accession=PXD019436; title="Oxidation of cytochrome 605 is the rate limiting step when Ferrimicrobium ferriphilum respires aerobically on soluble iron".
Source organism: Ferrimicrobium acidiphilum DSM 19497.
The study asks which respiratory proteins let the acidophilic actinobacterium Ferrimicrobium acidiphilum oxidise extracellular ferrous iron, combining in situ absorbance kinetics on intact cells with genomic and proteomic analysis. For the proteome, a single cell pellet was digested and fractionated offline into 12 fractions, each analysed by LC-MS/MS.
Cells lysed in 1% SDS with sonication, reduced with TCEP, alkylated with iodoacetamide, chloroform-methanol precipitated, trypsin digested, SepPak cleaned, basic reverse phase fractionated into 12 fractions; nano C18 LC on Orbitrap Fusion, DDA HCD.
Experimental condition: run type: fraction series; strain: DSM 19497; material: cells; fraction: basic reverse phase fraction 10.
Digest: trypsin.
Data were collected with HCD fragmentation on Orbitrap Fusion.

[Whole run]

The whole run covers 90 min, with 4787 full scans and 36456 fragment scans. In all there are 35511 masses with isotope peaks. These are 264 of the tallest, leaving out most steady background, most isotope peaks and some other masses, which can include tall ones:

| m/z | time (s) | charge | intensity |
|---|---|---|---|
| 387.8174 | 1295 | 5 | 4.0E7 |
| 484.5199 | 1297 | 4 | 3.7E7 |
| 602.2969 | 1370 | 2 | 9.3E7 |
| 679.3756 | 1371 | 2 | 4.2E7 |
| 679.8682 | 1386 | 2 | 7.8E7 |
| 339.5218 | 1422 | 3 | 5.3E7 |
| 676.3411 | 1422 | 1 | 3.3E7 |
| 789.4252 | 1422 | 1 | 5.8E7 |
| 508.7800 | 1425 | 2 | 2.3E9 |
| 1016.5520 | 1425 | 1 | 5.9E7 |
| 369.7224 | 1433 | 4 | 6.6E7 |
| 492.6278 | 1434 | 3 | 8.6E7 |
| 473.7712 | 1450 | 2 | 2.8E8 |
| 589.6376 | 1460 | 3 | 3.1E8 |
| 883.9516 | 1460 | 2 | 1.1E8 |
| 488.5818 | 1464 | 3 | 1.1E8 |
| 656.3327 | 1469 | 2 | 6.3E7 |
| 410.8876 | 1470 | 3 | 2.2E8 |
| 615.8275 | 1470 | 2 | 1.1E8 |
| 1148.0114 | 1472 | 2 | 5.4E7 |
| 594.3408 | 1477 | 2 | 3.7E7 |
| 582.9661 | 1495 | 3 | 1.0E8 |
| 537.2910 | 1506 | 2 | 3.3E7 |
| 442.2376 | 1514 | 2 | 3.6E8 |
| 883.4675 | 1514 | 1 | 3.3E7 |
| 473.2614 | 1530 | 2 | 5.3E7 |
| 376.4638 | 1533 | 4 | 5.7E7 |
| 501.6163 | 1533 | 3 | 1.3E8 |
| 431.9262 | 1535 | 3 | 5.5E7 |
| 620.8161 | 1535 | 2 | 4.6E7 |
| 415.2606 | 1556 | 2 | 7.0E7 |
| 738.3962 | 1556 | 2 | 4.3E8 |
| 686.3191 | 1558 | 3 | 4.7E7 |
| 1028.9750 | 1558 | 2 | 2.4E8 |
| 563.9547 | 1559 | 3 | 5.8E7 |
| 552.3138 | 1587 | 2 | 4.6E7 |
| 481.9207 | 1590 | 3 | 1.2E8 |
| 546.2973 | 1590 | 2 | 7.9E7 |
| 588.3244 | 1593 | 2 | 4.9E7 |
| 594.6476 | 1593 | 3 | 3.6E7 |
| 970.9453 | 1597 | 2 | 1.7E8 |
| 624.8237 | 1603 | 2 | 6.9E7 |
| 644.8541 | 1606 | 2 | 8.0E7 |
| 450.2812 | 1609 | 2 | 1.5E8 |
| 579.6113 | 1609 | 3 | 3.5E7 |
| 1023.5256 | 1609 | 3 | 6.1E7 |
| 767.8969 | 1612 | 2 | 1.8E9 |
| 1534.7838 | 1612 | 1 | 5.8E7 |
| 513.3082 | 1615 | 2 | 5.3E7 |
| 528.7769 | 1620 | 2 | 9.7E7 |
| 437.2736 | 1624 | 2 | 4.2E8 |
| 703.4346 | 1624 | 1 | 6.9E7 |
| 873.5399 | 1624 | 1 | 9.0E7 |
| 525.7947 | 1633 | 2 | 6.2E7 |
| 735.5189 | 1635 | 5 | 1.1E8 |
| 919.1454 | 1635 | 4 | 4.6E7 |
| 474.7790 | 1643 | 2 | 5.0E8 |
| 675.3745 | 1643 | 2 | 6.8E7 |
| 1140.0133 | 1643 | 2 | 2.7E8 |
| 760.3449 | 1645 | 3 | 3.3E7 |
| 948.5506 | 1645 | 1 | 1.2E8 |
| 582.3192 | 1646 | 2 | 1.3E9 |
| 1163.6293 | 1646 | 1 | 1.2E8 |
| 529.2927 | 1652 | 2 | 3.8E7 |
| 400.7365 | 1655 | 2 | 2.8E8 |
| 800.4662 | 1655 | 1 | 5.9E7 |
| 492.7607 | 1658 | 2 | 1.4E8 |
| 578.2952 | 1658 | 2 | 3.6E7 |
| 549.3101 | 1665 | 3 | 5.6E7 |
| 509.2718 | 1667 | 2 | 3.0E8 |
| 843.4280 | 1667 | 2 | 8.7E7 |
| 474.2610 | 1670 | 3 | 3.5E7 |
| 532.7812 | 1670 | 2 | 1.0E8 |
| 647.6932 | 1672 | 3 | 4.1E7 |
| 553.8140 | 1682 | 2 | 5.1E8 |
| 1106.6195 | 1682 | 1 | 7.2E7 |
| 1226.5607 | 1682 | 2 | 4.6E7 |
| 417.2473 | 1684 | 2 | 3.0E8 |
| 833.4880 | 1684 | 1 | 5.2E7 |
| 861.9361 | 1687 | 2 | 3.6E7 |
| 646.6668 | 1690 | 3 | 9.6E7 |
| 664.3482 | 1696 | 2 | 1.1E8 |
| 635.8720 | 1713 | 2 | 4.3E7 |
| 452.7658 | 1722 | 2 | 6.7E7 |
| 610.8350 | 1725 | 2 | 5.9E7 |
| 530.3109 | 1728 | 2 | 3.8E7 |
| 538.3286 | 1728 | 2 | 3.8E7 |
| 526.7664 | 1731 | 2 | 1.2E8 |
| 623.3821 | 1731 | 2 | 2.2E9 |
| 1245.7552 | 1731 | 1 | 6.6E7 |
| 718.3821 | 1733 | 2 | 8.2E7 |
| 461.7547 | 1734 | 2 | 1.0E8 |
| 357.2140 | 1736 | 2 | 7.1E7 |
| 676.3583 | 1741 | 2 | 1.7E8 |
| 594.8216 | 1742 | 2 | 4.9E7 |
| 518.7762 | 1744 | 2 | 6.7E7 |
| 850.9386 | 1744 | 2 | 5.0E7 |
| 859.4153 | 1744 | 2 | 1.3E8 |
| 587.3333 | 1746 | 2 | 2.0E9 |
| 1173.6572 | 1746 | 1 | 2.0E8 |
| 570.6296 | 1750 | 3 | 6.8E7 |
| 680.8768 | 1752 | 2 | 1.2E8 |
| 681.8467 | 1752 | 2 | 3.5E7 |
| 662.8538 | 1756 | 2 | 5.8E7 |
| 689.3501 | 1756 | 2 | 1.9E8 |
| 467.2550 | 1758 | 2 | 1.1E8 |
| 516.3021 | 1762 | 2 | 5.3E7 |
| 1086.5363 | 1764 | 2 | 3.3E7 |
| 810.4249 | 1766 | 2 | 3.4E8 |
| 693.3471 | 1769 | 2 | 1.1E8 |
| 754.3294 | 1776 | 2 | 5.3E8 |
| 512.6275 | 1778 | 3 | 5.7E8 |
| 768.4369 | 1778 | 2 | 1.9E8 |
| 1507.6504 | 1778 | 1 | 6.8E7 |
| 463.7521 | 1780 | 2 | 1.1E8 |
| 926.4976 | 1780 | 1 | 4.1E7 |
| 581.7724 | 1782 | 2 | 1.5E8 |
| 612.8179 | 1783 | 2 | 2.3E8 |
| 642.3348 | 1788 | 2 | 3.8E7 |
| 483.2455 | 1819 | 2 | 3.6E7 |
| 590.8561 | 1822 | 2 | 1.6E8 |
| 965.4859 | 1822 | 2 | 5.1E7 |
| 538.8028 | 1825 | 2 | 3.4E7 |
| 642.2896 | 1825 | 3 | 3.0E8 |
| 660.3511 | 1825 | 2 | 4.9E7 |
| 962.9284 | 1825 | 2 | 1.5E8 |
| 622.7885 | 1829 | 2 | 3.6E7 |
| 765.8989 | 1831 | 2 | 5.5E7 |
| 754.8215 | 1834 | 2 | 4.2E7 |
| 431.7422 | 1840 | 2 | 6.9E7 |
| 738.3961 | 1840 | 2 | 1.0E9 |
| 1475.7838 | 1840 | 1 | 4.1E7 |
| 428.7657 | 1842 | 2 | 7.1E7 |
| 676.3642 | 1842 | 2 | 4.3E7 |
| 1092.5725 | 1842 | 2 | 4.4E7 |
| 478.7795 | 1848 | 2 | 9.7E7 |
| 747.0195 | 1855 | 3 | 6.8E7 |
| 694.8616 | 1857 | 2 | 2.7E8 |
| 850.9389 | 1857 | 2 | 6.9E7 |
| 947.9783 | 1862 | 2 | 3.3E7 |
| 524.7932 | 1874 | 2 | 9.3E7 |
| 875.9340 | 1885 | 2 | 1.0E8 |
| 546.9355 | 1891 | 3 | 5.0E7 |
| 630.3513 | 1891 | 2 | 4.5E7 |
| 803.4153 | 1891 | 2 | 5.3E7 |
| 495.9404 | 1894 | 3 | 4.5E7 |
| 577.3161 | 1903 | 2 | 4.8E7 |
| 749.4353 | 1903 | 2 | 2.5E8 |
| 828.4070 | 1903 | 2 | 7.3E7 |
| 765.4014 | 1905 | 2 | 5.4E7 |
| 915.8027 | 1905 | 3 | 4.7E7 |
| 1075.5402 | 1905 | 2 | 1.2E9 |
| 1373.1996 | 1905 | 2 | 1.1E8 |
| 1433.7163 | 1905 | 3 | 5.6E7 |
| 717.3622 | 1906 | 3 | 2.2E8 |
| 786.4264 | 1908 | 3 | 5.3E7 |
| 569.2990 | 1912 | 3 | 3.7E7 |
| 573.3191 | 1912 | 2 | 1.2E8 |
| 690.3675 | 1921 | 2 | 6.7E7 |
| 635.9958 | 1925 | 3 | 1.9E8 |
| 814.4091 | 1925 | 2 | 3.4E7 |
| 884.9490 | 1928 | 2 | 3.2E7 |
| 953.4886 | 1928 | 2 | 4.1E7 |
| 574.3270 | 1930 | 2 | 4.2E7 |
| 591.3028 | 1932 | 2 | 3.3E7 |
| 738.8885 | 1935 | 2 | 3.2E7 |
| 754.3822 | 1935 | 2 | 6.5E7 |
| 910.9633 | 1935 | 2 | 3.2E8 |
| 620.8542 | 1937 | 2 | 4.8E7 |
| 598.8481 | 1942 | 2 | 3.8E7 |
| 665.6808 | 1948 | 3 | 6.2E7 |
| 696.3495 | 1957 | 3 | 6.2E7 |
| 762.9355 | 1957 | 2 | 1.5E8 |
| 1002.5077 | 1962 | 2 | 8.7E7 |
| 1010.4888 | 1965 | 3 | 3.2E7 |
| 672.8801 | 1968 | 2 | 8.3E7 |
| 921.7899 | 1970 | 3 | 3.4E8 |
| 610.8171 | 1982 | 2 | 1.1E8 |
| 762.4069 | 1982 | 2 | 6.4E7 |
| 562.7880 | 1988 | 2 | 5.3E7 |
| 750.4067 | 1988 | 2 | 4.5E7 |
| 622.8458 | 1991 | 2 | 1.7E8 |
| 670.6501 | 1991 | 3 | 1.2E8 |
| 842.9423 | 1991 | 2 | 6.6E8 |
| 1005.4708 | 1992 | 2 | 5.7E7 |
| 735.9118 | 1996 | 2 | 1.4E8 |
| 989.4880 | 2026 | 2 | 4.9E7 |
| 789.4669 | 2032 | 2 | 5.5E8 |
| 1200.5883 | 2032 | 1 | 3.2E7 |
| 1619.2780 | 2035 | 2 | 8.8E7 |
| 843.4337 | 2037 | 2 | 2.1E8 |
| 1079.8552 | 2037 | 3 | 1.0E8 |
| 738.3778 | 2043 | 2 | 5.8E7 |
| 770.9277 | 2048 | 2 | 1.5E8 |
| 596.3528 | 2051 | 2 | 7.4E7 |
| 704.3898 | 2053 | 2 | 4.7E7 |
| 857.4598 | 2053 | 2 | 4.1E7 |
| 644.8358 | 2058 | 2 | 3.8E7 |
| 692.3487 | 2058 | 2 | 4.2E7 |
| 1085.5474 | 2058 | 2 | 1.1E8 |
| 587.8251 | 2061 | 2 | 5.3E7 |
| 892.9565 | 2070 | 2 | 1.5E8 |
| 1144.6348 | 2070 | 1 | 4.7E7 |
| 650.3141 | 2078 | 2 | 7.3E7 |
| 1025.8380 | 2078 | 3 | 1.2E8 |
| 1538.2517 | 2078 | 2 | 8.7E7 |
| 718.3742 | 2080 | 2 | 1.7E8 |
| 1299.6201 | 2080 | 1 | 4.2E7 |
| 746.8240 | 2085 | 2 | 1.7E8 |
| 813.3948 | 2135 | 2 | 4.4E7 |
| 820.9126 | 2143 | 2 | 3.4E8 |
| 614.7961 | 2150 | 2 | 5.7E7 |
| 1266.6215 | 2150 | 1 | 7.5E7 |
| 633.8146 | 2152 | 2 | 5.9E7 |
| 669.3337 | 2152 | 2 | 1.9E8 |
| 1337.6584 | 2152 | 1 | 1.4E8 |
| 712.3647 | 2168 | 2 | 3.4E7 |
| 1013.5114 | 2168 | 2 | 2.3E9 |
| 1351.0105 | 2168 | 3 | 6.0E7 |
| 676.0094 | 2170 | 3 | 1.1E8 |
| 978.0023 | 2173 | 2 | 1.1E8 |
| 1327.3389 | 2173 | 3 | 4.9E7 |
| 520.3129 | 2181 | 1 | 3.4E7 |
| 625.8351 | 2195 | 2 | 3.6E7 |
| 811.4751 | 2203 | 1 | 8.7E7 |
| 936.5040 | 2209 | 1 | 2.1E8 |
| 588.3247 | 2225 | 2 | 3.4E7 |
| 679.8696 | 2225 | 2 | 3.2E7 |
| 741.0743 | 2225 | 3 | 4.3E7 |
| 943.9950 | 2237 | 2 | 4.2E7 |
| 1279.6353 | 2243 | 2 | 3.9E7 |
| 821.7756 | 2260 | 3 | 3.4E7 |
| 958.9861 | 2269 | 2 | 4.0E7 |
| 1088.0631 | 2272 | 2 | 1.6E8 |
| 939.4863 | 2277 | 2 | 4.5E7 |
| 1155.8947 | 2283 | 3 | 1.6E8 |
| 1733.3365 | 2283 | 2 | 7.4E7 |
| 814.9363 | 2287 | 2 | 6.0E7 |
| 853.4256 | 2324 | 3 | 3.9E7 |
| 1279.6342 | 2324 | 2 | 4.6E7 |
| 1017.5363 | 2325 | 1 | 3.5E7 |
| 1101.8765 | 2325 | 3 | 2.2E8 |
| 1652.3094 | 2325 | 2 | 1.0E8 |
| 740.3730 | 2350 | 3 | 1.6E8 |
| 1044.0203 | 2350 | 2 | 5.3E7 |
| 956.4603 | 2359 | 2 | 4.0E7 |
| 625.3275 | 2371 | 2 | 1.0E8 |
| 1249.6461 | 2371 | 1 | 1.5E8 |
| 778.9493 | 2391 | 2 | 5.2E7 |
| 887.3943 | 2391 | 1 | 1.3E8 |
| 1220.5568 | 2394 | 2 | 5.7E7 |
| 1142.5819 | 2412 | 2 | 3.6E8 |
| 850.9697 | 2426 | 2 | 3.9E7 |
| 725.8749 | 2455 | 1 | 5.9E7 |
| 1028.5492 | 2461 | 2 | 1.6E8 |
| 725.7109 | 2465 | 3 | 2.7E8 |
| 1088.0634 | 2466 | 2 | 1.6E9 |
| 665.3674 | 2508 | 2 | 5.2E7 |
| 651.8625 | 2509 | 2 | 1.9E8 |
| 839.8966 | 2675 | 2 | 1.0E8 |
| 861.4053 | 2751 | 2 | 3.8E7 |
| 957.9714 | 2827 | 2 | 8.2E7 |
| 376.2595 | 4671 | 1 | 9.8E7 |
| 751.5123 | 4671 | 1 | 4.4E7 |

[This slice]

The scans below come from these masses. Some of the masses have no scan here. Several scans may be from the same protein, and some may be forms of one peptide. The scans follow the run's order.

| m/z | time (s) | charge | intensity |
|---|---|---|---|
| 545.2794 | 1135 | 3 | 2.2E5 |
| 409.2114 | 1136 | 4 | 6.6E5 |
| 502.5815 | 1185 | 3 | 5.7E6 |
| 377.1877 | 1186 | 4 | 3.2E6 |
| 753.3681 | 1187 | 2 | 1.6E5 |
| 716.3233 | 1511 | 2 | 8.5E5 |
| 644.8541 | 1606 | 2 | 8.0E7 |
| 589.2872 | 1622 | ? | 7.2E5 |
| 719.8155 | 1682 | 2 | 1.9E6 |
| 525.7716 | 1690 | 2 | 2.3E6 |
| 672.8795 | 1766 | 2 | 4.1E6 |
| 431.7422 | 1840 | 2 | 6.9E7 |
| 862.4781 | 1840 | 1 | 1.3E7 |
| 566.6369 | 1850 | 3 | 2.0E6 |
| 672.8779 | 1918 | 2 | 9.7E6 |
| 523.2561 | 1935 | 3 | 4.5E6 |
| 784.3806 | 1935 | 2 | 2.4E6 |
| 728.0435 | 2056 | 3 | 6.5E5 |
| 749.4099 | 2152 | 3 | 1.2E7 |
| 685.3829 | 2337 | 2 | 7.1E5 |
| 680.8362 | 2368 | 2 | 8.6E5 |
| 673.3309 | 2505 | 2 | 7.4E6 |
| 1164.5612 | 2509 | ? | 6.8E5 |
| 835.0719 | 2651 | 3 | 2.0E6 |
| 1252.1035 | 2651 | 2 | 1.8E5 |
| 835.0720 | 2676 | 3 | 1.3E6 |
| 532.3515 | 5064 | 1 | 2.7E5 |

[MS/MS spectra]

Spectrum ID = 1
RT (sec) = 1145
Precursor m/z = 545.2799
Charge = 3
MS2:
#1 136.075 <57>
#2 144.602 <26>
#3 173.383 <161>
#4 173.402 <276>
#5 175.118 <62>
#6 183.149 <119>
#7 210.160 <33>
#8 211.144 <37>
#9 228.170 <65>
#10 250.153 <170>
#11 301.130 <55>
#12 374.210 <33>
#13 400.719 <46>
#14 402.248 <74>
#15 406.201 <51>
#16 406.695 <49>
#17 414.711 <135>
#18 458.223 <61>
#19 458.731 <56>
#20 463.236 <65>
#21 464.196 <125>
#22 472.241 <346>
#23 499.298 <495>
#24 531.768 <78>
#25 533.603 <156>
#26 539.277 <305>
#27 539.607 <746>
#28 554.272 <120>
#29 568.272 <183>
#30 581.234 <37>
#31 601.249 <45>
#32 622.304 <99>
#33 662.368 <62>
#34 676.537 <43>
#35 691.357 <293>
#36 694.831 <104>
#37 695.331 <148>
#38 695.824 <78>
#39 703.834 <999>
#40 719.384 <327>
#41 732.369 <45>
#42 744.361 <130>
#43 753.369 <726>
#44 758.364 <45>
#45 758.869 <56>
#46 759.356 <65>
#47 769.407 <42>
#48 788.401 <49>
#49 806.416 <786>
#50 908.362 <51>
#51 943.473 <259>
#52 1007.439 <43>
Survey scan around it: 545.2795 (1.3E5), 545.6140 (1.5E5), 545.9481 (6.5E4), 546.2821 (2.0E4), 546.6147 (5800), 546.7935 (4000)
Marked peaks: 703.834 = y12 2+ | 806.416 = y8 | 539.607 = prec-NH3 3+ | 753.369 = y13 2+ | 499.298 = y5 | 472.241 = y9 2+ | 719.384 = y7 | 539.277 = prec-H2O 3+ | 691.357 = b5 | 943.473 = y9 | 568.272 = b9 2+ | 250.153 = y5 2+ | 695.331 = y12-H2O 2+ iso1 | 414.711 = b6 2+ | 744.361 = y13-H2O 2+ | 464.196 = internal-YYH | 694.831 = y12-H2O 2+ | 622.304 = y11 2+ | 531.768 = y10-H2O 2+ | 402.248 = y4 | 463.236 = y9-H2O 2+ | 228.170 = b2 | 175.118 = y1 | 662.368 = y6 | 458.223 = b7 2+ | 136.075 = imm Y | 301.130 = internal-YH | 406.201 = b6-NH3 2+ | 788.401 = y8-H2O | 601.249 = internal-YYHH | 211.144 = b2-NH3 | 374.210 = b3-NH3 | 210.160 = b2-H2O | 144.602 = y2 2+
Sequence: KVYYHHSGYPGGLR - 0.99

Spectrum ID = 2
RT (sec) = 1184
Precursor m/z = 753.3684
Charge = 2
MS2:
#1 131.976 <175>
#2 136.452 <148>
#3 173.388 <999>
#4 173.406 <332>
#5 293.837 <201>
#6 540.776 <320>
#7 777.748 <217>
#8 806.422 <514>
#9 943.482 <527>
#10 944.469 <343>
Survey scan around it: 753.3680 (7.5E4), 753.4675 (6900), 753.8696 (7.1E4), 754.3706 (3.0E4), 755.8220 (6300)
Marked peaks: 943.482 = y9 | 806.422 = y8 | 540.776 = y10 2+
Sequence: VYYHHSGYPGGLR - 0.90

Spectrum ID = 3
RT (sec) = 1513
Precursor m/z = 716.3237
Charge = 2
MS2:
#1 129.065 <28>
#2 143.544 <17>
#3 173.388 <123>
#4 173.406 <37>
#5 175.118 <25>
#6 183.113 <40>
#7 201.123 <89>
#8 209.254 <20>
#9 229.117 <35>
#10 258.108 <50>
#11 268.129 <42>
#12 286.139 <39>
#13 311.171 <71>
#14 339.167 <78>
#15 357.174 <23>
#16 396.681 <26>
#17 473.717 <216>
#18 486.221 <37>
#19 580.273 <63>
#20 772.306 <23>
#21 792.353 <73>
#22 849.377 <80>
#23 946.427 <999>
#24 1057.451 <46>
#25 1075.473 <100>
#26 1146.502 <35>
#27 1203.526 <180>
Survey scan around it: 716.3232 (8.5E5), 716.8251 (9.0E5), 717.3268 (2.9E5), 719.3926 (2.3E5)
Marked peaks: 946.427 = y8 | 473.717 = y8 2+ | 1203.526 = y11 | 1075.473 = y9 | 201.123 = a2 | 849.377 = y7 | 339.167 = b4-H2O | 792.353 = y6 | 580.273 = y4 | 258.108 = internal-GAE | 1057.451 = y9-H2O | 268.129 = b3-H2O | 286.139 = b3 | 486.221 = b5 | 229.117 = b2 | 1146.502 = y10 | 129.065 = internal-GA | 396.681 = y6 2+ | 175.118 = y1 | 357.174 = b4
Sequence: EVGAEPGPDFEER - 0.99

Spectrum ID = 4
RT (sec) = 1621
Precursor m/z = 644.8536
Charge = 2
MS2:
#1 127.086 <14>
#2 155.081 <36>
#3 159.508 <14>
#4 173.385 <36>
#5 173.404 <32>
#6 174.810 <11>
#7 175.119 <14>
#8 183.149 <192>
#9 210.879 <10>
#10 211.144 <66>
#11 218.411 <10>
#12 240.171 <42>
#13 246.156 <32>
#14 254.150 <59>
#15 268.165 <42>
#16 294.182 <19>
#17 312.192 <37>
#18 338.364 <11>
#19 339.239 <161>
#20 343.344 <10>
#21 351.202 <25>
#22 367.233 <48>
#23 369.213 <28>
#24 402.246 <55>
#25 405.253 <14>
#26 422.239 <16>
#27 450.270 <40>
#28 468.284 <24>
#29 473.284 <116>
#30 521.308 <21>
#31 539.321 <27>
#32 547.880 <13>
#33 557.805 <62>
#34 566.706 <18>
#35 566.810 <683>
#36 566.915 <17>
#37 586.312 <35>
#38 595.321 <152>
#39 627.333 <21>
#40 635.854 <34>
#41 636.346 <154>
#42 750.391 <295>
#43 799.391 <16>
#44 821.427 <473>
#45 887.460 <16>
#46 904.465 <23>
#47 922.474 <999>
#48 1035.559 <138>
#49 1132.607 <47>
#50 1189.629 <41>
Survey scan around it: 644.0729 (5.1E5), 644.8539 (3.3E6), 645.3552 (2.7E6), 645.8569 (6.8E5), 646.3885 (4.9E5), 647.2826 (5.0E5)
Marked peaks: 922.474 = y9 | 566.810 = y11 2+ | 821.427 = y8 | 750.391 = y7 | 183.149 = internal-PI-CO | 339.239 = a4 | 636.346 = y6 | 595.321 = y12 2+ | 1035.559 = y10 | 473.284 = y5 | 211.144 = internal-PI | 557.805 = y11-H2O 2+ | 254.150 = b3 | 402.246 = y4 | 367.233 = b4 | 1132.607 = y11 | 268.165 = internal-GPI | 1189.629 = y12 | 450.270 = b5-H2O | 312.192 = internal-PIT | 155.081 = internal-GP | 586.312 = y12-H2O 2+ | 635.854 = prec-H2O 2+ | 246.156 = y2 | 369.213 = internal-GPIT | 539.321 = b6 | 468.284 = b5 | 904.465 = y9-H2O | 521.308 = b6-H2O | 294.182 = internal-PIT-H2O | 887.460 = b9 | 799.391 = b8-NH3 | 175.119 = y1 | 127.086 = internal-GP-CO
Sequence: VGPITANYAGVAR - 0.99

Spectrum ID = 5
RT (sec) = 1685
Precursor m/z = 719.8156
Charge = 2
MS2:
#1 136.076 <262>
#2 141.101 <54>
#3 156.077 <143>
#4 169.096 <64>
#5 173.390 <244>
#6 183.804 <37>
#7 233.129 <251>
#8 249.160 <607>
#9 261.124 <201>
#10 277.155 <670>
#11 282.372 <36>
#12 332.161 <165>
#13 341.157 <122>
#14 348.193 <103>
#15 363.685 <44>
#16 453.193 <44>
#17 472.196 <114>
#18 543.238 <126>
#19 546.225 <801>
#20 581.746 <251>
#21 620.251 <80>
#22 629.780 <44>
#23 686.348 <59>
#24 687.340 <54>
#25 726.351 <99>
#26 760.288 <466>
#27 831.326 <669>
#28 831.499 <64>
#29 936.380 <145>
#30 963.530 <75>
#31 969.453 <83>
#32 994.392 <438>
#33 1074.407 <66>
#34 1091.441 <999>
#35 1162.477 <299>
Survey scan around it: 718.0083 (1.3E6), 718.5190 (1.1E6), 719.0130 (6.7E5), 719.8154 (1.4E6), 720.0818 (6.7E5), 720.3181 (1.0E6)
Marked peaks: 1091.441 = y10 | 546.225 = y10 2+ | 277.155 = b2 | 831.326 = y8 | 249.160 = a2 | 760.288 = y7 | 994.392 = y9 | 1162.477 = y11 | 136.076 = imm Y | 233.129 = internal-PY-CO | 581.746 = y11 2+ | 261.124 = internal-PY | 332.161 = internal-APY | 156.077 = y1 | 543.238 = y5 | 341.157 = y3 | 472.196 = y4 | 348.193 = b3 | 620.251 = internal-PYAGC[Carbamidomethyl]A | 1074.407 = y10-NH3 | 169.096 = internal-AP | 141.101 = internal-AP-CO | 629.780 = y12-NH3 2+
Sequence: YLAPYAGC[Carbamidomethyl]AMGQH - 0.99

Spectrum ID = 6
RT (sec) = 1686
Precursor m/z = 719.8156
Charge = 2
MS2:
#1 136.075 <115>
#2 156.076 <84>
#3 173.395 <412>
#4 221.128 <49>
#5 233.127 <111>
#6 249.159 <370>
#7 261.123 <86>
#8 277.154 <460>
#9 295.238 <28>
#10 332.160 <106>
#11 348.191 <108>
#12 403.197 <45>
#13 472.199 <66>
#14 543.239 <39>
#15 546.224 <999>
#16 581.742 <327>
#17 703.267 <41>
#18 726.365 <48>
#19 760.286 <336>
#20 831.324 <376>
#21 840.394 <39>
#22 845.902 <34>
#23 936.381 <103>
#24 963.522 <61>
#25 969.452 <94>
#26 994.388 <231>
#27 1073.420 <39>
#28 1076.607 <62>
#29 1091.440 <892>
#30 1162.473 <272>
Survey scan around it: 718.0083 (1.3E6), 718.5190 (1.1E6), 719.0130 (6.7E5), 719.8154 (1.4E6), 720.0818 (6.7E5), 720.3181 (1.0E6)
The same precursor as scan 5 and at about the same time. Recurring here: scan 5's y5, y7, y8, y9, y10, y10 2+, y11 and y11 2+.
Marked peaks: 546.224 = y10 2+ | 1091.440 = y10 | 277.154 = b2 | 831.324 = y8 | 249.159 = a2 | 760.286 = y7 | 581.742 = y11 2+ | 1162.473 = y11 | 994.388 = y9 | 136.075 = imm Y | 233.127 = internal-PY-CO | 348.191 = b3 | 332.160 = internal-APY | 261.123 = internal-PY | 156.076 = y1 | 472.199 = y4 | 403.197 = internal-APYA | 703.267 = y6 | 543.239 = y5
Sequence: YLAPYAGC[Carbamidomethyl]AMGQH - 0.99

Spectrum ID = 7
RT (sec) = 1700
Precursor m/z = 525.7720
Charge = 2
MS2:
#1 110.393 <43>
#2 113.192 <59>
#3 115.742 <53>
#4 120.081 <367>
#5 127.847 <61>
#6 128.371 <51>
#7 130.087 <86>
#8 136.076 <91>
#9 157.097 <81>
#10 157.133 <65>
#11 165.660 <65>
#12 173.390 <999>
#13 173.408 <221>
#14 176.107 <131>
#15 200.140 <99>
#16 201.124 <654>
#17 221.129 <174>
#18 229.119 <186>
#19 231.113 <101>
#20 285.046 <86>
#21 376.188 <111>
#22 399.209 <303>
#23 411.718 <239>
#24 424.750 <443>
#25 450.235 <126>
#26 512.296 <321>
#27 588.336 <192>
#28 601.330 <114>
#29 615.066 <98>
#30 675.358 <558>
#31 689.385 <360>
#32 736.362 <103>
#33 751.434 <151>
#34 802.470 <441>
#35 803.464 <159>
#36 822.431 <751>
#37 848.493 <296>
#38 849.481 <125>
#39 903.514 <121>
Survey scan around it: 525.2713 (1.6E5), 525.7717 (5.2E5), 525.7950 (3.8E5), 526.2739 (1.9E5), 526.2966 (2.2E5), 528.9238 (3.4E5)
Marked peaks: 822.431 = y6 | 201.124 = a2 | 675.358 = y5 | 120.081 = imm F | 512.296 = y4 | 399.209 = y3 | 411.718 = y6 2+ | 229.119 = b2 | 376.188 = b3 | 136.076 = imm Y
Sequence: DIFYLHSR - 0.95

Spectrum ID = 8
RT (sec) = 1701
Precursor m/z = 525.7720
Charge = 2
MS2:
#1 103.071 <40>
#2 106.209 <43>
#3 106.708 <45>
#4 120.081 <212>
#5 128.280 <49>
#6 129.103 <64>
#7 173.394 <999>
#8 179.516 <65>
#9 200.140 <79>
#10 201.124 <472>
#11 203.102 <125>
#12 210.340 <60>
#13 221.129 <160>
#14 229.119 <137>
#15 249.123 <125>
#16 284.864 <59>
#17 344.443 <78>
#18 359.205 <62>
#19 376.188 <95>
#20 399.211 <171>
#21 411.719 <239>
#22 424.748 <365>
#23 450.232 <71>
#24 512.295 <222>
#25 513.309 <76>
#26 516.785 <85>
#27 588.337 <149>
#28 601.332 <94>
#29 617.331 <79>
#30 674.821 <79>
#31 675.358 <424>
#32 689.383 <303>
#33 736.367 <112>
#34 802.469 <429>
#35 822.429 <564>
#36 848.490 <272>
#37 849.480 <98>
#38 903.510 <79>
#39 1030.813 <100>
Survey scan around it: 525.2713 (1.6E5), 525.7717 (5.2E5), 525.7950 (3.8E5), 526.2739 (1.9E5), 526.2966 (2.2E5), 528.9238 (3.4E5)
Same precursor as scan 7 and at about the same time. Recurring here: that scan's b2, b3, y3, y4, y5, y6 and y6 2+.
Marked peaks: 822.429 = y6 | 201.124 = a2 | 675.358 = y5 | 411.719 = y6 2+ | 512.295 = y4 | 120.081 = imm F | 399.211 = y3 | 229.119 = b2 | 376.188 = b3
Sequence: DIFYLHSR - 0.98

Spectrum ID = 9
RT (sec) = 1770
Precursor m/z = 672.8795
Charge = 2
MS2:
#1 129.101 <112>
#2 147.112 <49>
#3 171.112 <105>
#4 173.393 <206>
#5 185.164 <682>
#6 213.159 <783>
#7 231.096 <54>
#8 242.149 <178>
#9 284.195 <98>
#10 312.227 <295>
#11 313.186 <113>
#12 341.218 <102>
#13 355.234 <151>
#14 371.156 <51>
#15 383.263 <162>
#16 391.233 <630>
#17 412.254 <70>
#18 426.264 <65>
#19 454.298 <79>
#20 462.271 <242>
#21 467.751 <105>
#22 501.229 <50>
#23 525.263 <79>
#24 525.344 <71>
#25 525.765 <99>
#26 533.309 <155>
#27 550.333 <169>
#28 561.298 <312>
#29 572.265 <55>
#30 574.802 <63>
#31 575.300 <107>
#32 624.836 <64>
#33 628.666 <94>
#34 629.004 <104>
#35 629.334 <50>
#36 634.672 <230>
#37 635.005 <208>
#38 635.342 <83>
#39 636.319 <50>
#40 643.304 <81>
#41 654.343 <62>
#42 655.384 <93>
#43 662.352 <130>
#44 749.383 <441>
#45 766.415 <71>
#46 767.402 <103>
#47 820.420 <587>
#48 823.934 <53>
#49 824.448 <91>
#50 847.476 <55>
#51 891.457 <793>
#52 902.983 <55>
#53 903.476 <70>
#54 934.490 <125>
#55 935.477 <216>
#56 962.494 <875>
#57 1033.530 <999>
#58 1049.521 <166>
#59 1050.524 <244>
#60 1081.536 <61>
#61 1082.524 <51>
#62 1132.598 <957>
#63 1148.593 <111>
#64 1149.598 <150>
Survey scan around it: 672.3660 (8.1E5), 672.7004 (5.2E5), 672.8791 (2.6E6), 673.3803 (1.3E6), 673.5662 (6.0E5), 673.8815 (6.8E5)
Marked peaks: 1033.530 = y11 | 1132.598 = y12 | 962.494 = y10 | 891.457 = y9 | 213.159 = b2 | 185.164 = a2 | 391.233 = y3 | 820.420 = y8 | 749.383 = y7 | 312.227 = b3 | 462.271 = y4 | 242.149 = internal-VAA | 383.263 = b4 | 533.309 = y5 | 355.234 = internal-IVAA | 662.352 = y6 | 313.186 = internal-VAAA | 129.101 = y1-H2O | 171.112 = internal-VA | 284.195 = internal-IVA | 454.298 = b5 | 525.344 = b6 | 147.112 = y1
Sequence: VIVAAAASEAAPFK - 0.99

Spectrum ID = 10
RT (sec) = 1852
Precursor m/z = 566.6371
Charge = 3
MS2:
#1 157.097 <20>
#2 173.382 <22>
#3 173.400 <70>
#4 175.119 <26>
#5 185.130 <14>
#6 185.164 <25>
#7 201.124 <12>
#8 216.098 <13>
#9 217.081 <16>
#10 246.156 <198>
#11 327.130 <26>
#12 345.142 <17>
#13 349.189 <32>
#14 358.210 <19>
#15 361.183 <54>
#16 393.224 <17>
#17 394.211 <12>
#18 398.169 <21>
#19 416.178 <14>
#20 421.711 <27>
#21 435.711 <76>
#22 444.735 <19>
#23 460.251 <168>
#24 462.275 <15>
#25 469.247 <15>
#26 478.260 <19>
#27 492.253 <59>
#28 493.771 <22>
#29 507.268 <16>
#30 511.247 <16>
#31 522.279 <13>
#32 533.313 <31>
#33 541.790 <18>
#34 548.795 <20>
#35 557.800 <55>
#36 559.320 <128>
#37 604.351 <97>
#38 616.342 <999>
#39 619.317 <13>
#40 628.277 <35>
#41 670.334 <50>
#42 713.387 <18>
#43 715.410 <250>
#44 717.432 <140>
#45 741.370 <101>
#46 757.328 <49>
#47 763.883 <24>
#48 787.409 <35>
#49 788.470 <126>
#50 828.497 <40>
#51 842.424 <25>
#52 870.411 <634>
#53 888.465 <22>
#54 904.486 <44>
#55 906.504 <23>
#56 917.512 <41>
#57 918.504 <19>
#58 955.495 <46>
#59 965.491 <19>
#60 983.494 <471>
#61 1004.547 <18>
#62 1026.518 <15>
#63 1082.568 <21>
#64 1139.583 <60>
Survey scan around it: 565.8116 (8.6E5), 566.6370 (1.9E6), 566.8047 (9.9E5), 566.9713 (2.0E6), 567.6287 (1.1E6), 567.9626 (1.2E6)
Marked peaks: 616.342 = y6 | 870.411 = b9 | 983.494 = b10 | 715.410 = y7 | 246.156 = y2 | 460.251 = y4 | 559.320 = y5 | 741.370 = b8 | 435.711 = b9 2+ | 1139.583 = b12 | 492.253 = b10 2+ | 361.183 = y3 | 670.334 = b7 | 955.495 = a10 | 828.497 = y8 | 175.119 = y1 | 1082.568 = b11 | 157.097 = internal-VG | 358.210 = y7 2+ | 965.491 = b10-H2O | 541.790 = b11 2+ | 393.224 = b4 | 507.268 = b6 | 185.130 = b2
Sequence: IAAHGGYAELVGVVDAR - 0.99

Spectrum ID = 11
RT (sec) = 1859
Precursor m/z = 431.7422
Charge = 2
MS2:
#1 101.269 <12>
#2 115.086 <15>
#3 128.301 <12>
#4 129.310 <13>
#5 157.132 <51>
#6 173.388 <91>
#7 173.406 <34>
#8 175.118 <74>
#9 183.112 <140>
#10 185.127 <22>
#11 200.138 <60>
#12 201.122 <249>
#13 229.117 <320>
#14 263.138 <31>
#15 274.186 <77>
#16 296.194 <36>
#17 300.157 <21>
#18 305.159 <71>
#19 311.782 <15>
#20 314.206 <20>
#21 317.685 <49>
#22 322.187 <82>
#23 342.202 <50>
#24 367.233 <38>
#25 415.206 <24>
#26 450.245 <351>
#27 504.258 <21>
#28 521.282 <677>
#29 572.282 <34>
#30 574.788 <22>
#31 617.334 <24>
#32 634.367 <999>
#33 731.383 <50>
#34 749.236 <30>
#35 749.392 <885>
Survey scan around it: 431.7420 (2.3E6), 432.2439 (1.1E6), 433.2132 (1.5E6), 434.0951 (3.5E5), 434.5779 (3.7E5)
Marked peaks: 634.367 = y5 | 749.392 = y6 | 521.282 = y4 | 450.245 = y3 | 229.117 = b2 | 201.122 = a2 | 322.187 = y2 | 175.118 = y1 | 305.159 = y2-NH3 | 157.132 = internal-LA-CO | 731.383 = y6-H2O | 342.202 = b3 | 317.685 = y5 2+ | 617.334 = y5-NH3 | 185.127 = internal-LA | 300.157 = internal-DLA | 504.258 = y4-NH3 | 314.206 = a3
Sequence: LDLAQFR - 0.99

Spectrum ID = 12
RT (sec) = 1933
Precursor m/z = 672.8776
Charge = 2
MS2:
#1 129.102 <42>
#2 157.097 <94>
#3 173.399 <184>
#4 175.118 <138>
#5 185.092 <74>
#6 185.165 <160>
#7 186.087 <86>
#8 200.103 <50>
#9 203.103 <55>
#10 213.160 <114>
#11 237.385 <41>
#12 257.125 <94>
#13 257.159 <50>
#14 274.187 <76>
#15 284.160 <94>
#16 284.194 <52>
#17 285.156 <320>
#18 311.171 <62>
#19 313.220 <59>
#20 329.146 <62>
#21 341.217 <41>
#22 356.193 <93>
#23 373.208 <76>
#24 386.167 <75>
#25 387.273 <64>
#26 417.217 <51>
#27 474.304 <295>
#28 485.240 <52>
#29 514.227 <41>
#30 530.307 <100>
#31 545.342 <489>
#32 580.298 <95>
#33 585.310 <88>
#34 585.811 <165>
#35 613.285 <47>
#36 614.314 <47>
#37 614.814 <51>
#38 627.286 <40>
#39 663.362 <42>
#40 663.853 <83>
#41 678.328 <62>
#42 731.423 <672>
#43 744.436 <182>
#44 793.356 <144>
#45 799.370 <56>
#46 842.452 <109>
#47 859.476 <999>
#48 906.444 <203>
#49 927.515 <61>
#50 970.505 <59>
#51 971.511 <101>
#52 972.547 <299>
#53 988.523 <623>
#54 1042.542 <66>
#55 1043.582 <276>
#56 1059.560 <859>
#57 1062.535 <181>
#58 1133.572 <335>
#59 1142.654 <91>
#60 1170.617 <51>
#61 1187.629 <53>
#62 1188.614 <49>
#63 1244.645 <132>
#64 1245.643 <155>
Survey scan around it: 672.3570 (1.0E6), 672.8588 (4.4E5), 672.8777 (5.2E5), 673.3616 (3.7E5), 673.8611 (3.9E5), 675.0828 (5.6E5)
Marked peaks: 972.547 = y8 | 1043.582 = y9 | 744.436 = y6 | 175.118 = y1 | 530.307 = y4 | 284.160 = b3-H2O | 1142.654 = y10 | 373.208 = b4 | 185.092 = b2-H2O | 203.103 = b2 | 417.217 = y3 | 341.217 = internal-IIN
Sequence: TTVALDTIINQR - 0.99
Another precursor seems to contribute: VGQAEQWASLVR (2+), giving 157.097 = b2 | 274.187 = y2 | 285.156 = b3 | 356.193 = b4 | 387.273 = y3 | 474.304 = y4 | 545.342 = y5 | 731.423 = y6 | 799.370 = b7 | 859.476 = y7 | 988.523 = y8 | 1059.560 = y9 | 1244.645 = y11

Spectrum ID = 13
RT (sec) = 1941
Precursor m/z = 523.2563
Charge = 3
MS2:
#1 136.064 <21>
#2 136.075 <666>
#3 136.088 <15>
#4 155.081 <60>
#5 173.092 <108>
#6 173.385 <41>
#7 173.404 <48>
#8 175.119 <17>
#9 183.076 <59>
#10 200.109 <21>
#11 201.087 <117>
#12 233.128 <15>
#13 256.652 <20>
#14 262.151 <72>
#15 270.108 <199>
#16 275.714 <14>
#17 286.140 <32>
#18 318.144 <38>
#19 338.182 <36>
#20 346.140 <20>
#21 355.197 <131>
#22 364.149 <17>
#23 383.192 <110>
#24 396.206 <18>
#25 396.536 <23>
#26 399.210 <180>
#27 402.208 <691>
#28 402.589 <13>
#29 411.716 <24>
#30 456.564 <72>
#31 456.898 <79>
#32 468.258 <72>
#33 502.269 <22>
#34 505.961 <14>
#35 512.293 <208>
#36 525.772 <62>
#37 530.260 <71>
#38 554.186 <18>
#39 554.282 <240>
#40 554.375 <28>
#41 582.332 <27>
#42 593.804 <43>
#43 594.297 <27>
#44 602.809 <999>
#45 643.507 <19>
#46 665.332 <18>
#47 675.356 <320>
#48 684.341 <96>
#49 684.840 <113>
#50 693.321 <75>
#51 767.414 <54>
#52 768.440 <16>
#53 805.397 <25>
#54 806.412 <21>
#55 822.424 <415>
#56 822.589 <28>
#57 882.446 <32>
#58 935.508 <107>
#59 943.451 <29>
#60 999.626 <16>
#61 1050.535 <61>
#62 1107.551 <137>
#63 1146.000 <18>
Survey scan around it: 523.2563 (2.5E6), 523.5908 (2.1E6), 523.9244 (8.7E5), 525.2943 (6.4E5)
Compared with scan 7, the neutral mass is about 517.22 Da heavier. Shared peaks include that scan's y3, y4, y5, y6 and y6 2+.
Marked peaks: 602.809 = y10 2+ | 402.208 = y10 3+ | 136.075 = imm Y | 822.424 = y6 | 675.356 = y5 | 554.282 = y9 2+ | 512.293 = y4 | 270.108 = internal-PGD | 399.210 = y3 | 1107.551 = y9 | 201.087 = b2 | 684.840 = y11 2+ iso1 | 383.192 = internal-PGDI | 173.092 = a2 | 935.508 = y7 | 684.341 = y11 2+ | 456.898 = y11 3+ iso1 | 693.321 = internal-PGDIFY | 262.151 = y2 | 456.564 = y11 3+ | 468.258 = y7 2+ | 530.260 = internal-PGDIF | 525.772 = y8 2+ | 1050.535 = y8 | 155.081 = internal-PG | 183.076 = b2-H2O | 593.804 = y10-H2O 2+ | 318.144 = internal-YPG | 338.182 = y5 2+ | 286.140 = internal-GDI | 594.297 = y10-NH3 2+ | 805.397 = y6-NH3 | 411.716 = y6 2+ | 200.109 = y3 2+ | 256.652 = y4 2+ | 346.140 = b3-H2O | 175.119 = y1 | 364.149 = b3
Sequence: EAYPGDIFYLHSR - 0.99

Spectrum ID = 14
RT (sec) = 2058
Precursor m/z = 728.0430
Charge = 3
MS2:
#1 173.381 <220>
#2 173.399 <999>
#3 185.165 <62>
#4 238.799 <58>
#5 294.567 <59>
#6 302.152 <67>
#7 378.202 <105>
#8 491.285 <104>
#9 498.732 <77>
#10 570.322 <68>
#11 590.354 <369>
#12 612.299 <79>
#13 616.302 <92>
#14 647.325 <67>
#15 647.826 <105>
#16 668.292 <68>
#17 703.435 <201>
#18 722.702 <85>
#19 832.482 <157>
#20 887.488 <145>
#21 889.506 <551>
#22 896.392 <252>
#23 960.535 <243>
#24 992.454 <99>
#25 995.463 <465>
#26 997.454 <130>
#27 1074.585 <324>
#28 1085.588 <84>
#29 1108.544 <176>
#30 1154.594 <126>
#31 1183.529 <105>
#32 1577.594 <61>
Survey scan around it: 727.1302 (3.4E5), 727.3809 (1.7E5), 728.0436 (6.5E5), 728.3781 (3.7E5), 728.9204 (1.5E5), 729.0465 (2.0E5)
Marked peaks: 889.506 = y9 | 995.463 = b9 | 590.354 = y6 | 1074.585 = y11 | 896.392 = b8 | 960.535 = y10 | 703.435 = y7 | 1108.544 = b10 | 832.482 = y8 | 378.202 = y4 | 647.826 = b12 2+ iso1 | 491.285 = y5 | 647.325 = b12 2+
Sequence: LDC[Carbamidomethyl]GDHVVVINAGEIVLSGSK - 0.99

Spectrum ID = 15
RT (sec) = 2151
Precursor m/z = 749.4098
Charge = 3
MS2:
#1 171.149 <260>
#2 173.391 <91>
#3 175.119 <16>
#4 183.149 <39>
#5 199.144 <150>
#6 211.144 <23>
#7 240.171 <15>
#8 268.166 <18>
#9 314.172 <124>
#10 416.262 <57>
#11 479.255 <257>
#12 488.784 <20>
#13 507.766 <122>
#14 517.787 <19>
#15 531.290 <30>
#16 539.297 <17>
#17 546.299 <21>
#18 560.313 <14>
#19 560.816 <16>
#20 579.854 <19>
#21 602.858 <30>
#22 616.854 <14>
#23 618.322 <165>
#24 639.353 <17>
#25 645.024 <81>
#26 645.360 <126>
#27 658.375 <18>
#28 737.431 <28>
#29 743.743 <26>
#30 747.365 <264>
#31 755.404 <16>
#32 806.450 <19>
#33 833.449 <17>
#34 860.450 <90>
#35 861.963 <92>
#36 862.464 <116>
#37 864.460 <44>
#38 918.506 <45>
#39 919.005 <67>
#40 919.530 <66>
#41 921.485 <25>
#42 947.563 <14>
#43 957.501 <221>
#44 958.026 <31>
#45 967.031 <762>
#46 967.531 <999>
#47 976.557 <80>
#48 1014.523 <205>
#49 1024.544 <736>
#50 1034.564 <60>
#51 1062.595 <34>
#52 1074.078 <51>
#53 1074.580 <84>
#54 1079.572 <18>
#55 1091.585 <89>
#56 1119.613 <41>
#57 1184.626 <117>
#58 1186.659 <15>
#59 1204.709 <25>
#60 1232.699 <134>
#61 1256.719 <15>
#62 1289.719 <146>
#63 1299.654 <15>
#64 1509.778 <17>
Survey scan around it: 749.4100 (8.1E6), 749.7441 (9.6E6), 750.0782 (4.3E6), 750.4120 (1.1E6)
Marked peaks: 967.531 = y18 2+ iso1 | 967.031 = y18 2+ | 1024.544 = y19 2+ | 747.365 = y6 | 171.149 = a2 | 479.255 = y8 2+ | 957.501 = y8 | 1014.523 = y9 | 618.322 = y5 | 199.144 = b2 | 1289.719 = b13 | 1232.699 = b12 | 645.360 = b13 2+ | 314.172 = b3 | 507.766 = y9 2+ | 1184.626 = y11 | 862.464 = y16 2+ iso1 | 861.963 = y16 2+ | 860.450 = y7 | 1074.580 = y20 2+ iso1 | 645.024 = y18 3+ | 919.005 = y17 2+ iso1 | 416.262 = y3 | 1074.078 = y20 2+ | 918.506 = y17 2+ | 1119.613 = b11 | 183.149 = internal-PL-CO | 1062.595 = b10 | 958.026 = y18-H2O 2+ | 531.290 = y4 | 737.431 = b7 | 1204.709 = a12 | 211.144 = internal-PL | 268.166 = internal-PLG | 833.449 = y15 2+ | 560.816 = b11 2+ iso1 | 755.404 = y14 2+ | 175.119 = y1 | 1299.654 = y12 | 616.854 = b12 2+ | 560.313 = b11 2+ | 947.563 = b9
Sequence: VVDPLGRPIDGLGPIESDIQR - 0.99

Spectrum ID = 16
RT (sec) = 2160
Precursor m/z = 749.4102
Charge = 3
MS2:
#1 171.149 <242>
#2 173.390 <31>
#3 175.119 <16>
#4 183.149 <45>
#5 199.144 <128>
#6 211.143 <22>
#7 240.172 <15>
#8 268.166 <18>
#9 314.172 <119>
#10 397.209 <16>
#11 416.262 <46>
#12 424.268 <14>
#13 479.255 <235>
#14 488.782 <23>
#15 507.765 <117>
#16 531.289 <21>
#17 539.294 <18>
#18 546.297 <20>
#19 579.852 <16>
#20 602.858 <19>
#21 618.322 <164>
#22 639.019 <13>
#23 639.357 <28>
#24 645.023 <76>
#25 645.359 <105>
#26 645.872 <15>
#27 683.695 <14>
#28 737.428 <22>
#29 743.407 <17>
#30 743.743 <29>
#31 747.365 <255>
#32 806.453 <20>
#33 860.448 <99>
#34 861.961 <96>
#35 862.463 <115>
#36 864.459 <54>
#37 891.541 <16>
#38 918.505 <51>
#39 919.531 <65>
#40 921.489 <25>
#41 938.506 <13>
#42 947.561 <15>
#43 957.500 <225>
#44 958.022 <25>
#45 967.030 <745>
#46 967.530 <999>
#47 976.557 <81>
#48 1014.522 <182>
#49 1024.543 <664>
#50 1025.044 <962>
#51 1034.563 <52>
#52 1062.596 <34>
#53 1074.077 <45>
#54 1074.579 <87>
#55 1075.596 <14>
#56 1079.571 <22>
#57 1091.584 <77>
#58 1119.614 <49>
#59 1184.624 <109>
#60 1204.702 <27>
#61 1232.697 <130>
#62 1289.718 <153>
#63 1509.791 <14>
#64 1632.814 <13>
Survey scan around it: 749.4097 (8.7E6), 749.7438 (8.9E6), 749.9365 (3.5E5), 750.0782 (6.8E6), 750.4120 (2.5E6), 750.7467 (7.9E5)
Same precursor as scan 15 and at about the same time. Shared peaks include scan 15's y9 2+, y11, y16 2+, y17 2+, y18 2+, y18 3+, y19 2+ and y20 2+.
Marked peaks: 967.530 = y18 2+ iso1 | 1025.044 = y19 2+ iso1 | 967.030 = y18 2+ | 1024.543 = y19 2+ | 747.365 = y6 | 171.149 = a2 | 479.255 = y8 2+ | 957.500 = y8 | 1014.522 = y9 | 618.322 = y5 | 1289.718 = b13 | 1232.697 = b12 | 199.144 = b2 | 314.172 = b3 | 507.765 = y9 2+ | 862.463 = y16 2+ iso1 | 1184.624 = y11 | 645.359 = b13 2+ | 860.448 = y7 | 861.961 = y16 2+ | 1074.579 = y20 2+ iso1 | 645.023 = y18 3+ | 918.505 = y17 2+ | 1119.614 = b11 | 416.262 = y3 | 183.149 = internal-PL-CO | 1074.077 = y20 2+ | 1062.596 = b10 | 743.743 = prec-H2O 3+ iso1 | 1204.702 = a12 | 958.022 = y18-H2O 2+ | 737.428 = b7 | 211.143 = internal-PL | 531.289 = y4 | 268.166 = internal-PLG | 743.407 = prec-H2O 3+ | 175.119 = y1 | 397.209 = internal-GPIE | 947.561 = b9 | 424.268 = internal-PLGR | 1509.791 = y14
Sequence: VVDPLGRPIDGLGPIESDIQR - 0.99

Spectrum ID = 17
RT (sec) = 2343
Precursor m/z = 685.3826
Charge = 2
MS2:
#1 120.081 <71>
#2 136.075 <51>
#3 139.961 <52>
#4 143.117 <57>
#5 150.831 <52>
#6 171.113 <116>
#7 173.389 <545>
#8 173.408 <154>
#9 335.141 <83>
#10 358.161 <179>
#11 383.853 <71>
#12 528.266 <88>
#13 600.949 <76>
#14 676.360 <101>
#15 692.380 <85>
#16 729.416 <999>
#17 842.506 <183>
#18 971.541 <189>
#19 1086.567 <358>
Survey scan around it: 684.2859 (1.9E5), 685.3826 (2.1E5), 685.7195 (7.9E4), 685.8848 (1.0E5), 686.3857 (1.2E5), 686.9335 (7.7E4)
Marked peaks: 729.416 = y7 | 1086.567 = y10 | 971.541 = y9 | 358.161 = internal-LDE | 171.113 = b2 | 528.266 = b5 | 143.117 = a2
Sequence: GLLDELPVADVTK - 0.90

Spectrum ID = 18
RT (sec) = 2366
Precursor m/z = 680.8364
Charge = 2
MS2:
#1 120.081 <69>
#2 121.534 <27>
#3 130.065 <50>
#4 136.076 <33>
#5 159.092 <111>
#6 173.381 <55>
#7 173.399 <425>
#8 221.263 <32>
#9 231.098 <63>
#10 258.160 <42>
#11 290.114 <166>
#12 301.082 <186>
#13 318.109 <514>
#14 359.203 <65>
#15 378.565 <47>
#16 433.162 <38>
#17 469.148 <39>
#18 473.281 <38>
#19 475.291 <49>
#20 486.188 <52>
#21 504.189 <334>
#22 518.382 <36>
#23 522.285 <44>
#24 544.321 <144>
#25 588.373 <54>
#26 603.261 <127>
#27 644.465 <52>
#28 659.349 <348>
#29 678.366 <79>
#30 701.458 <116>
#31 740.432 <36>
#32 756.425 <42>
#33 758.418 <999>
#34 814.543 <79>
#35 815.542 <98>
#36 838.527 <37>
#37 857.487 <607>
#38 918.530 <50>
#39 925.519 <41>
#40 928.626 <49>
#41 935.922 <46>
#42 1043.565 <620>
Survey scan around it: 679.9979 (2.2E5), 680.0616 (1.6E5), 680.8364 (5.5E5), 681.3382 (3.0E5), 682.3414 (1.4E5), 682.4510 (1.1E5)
Marked peaks: 758.418 = y7 | 1043.565 = y9 | 857.487 = y8 | 318.109 = b2 | 659.349 = y6 | 504.189 = b3 | 290.114 = a2 | 544.321 = y5 | 603.261 = b4 | 159.092 = imm W | 522.285 = y9 2+ | 473.281 = y4
Sequence: DW[Oxidation]WVVDAQGLR - 0.75

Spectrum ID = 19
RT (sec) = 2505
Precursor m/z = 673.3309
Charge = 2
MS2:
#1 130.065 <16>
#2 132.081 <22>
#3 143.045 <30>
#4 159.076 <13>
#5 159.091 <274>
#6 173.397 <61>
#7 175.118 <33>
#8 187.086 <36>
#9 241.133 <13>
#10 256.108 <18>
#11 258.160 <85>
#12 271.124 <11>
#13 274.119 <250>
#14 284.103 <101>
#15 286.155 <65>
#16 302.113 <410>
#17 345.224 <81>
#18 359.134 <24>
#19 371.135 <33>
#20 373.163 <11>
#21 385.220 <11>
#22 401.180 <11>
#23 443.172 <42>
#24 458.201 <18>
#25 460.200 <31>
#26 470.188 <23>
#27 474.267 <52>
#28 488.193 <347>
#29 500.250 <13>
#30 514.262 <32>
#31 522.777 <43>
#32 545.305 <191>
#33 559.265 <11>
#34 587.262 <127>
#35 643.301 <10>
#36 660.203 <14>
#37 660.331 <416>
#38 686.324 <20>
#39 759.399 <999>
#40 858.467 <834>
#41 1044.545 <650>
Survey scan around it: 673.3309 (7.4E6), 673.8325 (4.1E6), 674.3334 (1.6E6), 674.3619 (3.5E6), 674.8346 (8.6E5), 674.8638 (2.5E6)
Marked peaks: 759.399 = y7 | 858.467 = y8 | 1044.545 = y9 | 660.331 = y6 | 302.113 = b2 | 488.193 = b3 | 159.091 = imm W | 274.119 = a2 | 545.305 = y5 | 587.262 = b4 | 284.103 = b2-H2O | 258.160 = internal-WV-CO | 345.224 = y3 | 286.155 = internal-WV | 474.267 = y4 | 522.777 = y9 2+ | 175.118 = y1 | 514.262 = y9-NH3 2+ | 460.200 = a3 | 686.324 = b5 | 500.250 = internal-WVVD | 559.265 = a4 | 373.163 = internal-WW | 643.301 = y6-NH3
Sequence: DWWVVDAQ[Deamidated]GLR - 0.99

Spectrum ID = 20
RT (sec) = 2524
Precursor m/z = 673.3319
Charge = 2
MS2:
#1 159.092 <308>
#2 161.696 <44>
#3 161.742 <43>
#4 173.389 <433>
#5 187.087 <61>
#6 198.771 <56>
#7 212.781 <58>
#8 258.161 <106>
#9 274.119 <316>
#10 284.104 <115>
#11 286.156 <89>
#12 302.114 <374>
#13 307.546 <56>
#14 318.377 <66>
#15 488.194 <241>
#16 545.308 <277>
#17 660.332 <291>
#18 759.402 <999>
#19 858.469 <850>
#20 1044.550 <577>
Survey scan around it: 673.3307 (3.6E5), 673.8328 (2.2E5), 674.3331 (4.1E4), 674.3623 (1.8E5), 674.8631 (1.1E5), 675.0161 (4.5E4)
Same precursor as scan 19 and at about the same time. Recurring here: that scan's b2, b3, y5, y6, y7, y8 and y9.
Marked peaks: 759.402 = y7 | 858.469 = y8 | 1044.550 = y9 | 302.114 = b2 | 274.119 = a2 | 159.092 = imm W | 660.332 = y6 | 545.308 = y5 | 488.194 = b3 | 284.104 = b2-H2O | 258.161 = internal-WV-CO | 286.156 = internal-WV
Sequence: DWWVVDAQ[Deamidated]GLR - 0.90

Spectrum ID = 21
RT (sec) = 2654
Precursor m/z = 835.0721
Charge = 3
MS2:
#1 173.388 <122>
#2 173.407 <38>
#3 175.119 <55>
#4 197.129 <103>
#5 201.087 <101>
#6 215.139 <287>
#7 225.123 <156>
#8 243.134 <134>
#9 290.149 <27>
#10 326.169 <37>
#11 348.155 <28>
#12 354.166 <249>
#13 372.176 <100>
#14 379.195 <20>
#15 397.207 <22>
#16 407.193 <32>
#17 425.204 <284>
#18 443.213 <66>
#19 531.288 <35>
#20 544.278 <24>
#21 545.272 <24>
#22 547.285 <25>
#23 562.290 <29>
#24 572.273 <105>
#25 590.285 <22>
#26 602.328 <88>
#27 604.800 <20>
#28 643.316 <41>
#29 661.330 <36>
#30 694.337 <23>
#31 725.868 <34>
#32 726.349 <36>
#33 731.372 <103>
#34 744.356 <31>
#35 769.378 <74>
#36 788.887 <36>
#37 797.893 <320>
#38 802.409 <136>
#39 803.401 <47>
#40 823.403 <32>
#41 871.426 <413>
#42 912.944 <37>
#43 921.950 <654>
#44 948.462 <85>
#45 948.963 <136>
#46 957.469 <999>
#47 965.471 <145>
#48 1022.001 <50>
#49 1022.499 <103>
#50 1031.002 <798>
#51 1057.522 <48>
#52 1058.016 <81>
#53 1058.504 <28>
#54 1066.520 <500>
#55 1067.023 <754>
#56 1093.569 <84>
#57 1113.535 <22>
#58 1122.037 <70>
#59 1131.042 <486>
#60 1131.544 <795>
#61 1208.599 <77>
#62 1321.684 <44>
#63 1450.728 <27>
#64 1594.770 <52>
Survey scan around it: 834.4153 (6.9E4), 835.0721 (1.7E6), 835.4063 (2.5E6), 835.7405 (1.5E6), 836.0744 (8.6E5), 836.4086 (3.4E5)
Marked peaks: 957.469 = y17 2+ | 1031.002 = y18 2+ | 1131.544 = y20 2+ iso1 | 1067.023 = y19 2+ iso1 | 921.950 = y16 2+ | 1066.520 = y19 2+ | 1131.042 = y20 2+ | 871.426 = y15 2+ | 797.893 = y14 2+ | 215.139 = a2 | 425.204 = b4-H2O | 354.166 = b3-H2O | 225.123 = b2-H2O | 965.471 = y8 | 948.963 = y17-NH3 2+ | 802.409 = y7 | 243.134 = b2 | 572.273 = b5-H2O | 1022.499 = y18-NH3 2+ | 731.372 = y6 | 201.087 = internal-EA | 372.176 = b3 | 602.328 = y5 | 948.462 = b9-H2O | 1093.569 = y9 | 1058.016 = y19-NH3 2+ | 1208.599 = y10 | 769.378 = y13 2+ | 1122.037 = y20-H2O 2+ | 443.213 = b4 | 175.119 = y1 | 1594.770 = y14 | 1022.001 = y18-H2O 2+ | 1057.522 = y19-H2O 2+ | 1321.684 = y11 | 643.316 = b6-H2O | 912.944 = y16-H2O 2+ | 788.887 = y14-H2O 2+ | 661.330 = b6 | 531.288 = y4 | 725.868 = y12 2+ | 407.193 = internal-DKY | 744.356 = b7-H2O | 562.290 = a5 | 348.155 = internal-EAF | 1450.728 = y12 | 290.149 = y2 | 547.285 = y9 2+ | 590.285 = b5 | 604.800 = y10 2+
Sequence: ELEAFATFGSELDKYAQ[Deamidated]AQLDR - 0.99

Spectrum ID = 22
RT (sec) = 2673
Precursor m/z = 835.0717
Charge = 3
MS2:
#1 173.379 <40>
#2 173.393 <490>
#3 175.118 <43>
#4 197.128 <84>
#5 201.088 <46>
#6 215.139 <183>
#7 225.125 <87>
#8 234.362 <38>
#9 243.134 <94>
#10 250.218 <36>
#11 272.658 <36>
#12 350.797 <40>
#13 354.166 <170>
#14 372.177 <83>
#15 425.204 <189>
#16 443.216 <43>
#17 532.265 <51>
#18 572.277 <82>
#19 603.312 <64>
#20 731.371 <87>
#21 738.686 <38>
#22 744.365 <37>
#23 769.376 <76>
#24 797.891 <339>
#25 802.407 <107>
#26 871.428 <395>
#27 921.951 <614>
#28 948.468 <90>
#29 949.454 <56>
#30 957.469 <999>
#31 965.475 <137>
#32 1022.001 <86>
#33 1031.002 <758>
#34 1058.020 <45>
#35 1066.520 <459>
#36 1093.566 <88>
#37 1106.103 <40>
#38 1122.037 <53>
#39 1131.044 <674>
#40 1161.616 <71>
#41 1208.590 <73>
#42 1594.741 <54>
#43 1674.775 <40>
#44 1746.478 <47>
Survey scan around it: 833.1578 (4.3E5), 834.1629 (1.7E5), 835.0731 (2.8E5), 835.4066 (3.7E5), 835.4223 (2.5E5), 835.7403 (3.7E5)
The same precursor as scan 21 and at about the same time. A modification may sit on another residue here, which would move the fragments between the two sites. Recurring here: that scan's y13 2+, y14 2+, y15 2+, y16 2+, y17 2+, y18 2+, y19 2+ and y20 2+.
Marked peaks: 957.469 = y17 2+ | 1031.002 = y18 2+ | 1131.044 = y20 2+ | 921.951 = y16 2+ | 1066.520 = y19 2+ | 871.428 = y15 2+ | 797.891 = y14 2+ | 425.204 = b4-H2O | 215.139 = a2 | 354.166 = b3-H2O | 965.475 = y8 | 802.407 = y7 | 243.134 = b2 | 948.468 = y17-H2O 2+ | 1093.566 = y9 | 731.371 = y6 | 225.125 = b2-H2O | 1022.001 = y18-H2O 2+ | 372.177 = b3 | 572.277 = b5-H2O | 769.376 = y13 2+ | 1208.590 = y10 | 603.312 = y5 | 1122.037 = y20-H2O 2+ | 201.088 = internal-EA | 1058.020 = y19-NH3 2+ | 443.216 = b4 | 175.118 = y1 | 744.365 = b7-H2O
Sequence: ELEAFATFGSELDKYAQAQ[Deamidated]LDR - 0.95

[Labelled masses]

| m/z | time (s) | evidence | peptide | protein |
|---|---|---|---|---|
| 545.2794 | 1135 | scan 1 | KVYYHHSGYPGGLR | rplM |
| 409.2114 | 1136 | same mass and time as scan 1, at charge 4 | KVYYHHSGYPGGLR | rplM |
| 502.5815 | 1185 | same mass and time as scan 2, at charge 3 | VYYHHSGYPGGLR | rplM |
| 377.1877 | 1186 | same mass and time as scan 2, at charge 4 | VYYHHSGYPGGLR | rplM |
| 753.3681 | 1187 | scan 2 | VYYHHSGYPGGLR | rplM |
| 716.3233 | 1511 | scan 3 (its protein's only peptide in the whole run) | EVGAEPGPDFEER | argJ (rests on one peptide) |
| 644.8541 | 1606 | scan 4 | VGPITANYAGVAR | Carbon monoxide dehydrogenase subunit G (CoxG) (A0A0D8FX17) |
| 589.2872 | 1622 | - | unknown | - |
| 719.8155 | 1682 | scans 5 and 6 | YLAPYAGC[Carbamidomethyl]AMGQH | atpA |
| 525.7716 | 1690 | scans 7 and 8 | DIFYLHSR | atpA |
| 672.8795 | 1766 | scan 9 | VIVAAAASEAAPFK | atpA |
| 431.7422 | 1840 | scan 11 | LDLAQFR | atpA |
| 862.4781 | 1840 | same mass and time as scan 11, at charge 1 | LDLAQFR | atpA |
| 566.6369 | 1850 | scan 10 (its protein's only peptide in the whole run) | IAAHGGYAELVGVVDAR | nfuA1 (rests on one peptide) |
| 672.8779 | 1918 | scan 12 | TTVALDTIINQR | atpA |
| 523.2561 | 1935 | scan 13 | EAYPGDIFYLHSR | atpA |
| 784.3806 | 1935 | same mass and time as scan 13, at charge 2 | EAYPGDIFYLHSR | atpA |
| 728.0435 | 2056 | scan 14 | LDC[Carbamidomethyl]GDHVVVINAGEIVLSGSK | rplM |
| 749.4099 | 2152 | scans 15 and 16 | VVDPLGRPIDGLGPIESDIQR | atpA |
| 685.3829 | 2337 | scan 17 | GLLDELPVADVTK | atpA |
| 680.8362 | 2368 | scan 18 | DW[Oxidation]WVVDAQGLR (uncertain) | rplM, if the peptide is right |
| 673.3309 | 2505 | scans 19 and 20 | DWWVVDAQ[Deamidated]GLR | rplM |
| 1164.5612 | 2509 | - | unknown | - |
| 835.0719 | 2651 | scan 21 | ELEAFATFGSELDKYAQ[Deamidated]AQLDR | atpA |
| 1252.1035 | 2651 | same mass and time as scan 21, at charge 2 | ELEAFATFGSELDKYAQ[Deamidated]AQLDR | atpA |
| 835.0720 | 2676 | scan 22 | ELEAFATFGSELDKYAQAQ[Deamidated]LDR | atpA |
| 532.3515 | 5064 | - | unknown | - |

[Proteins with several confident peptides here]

- Scans 1, 2, 14, 19 and 20: 4 peptides of Large ribosomal subunit protein uL13 (rplM, A0A0D8FX70). These scans cover residues 14-24, 48-68 and 72-85 of its 149 residues. Scan 18 may belong here too.
- Scans 5, 6, 7, 8, 9, 11, 12, 13, 15, 16, 17, 21 and 22: 9 peptides of ATP synthase subunit alpha (atpA, A0A0D8FX63). These scans cover residues 111-131, 180-191, 226-252, 288-300, 388-416 and 447-459 of its 508 residues.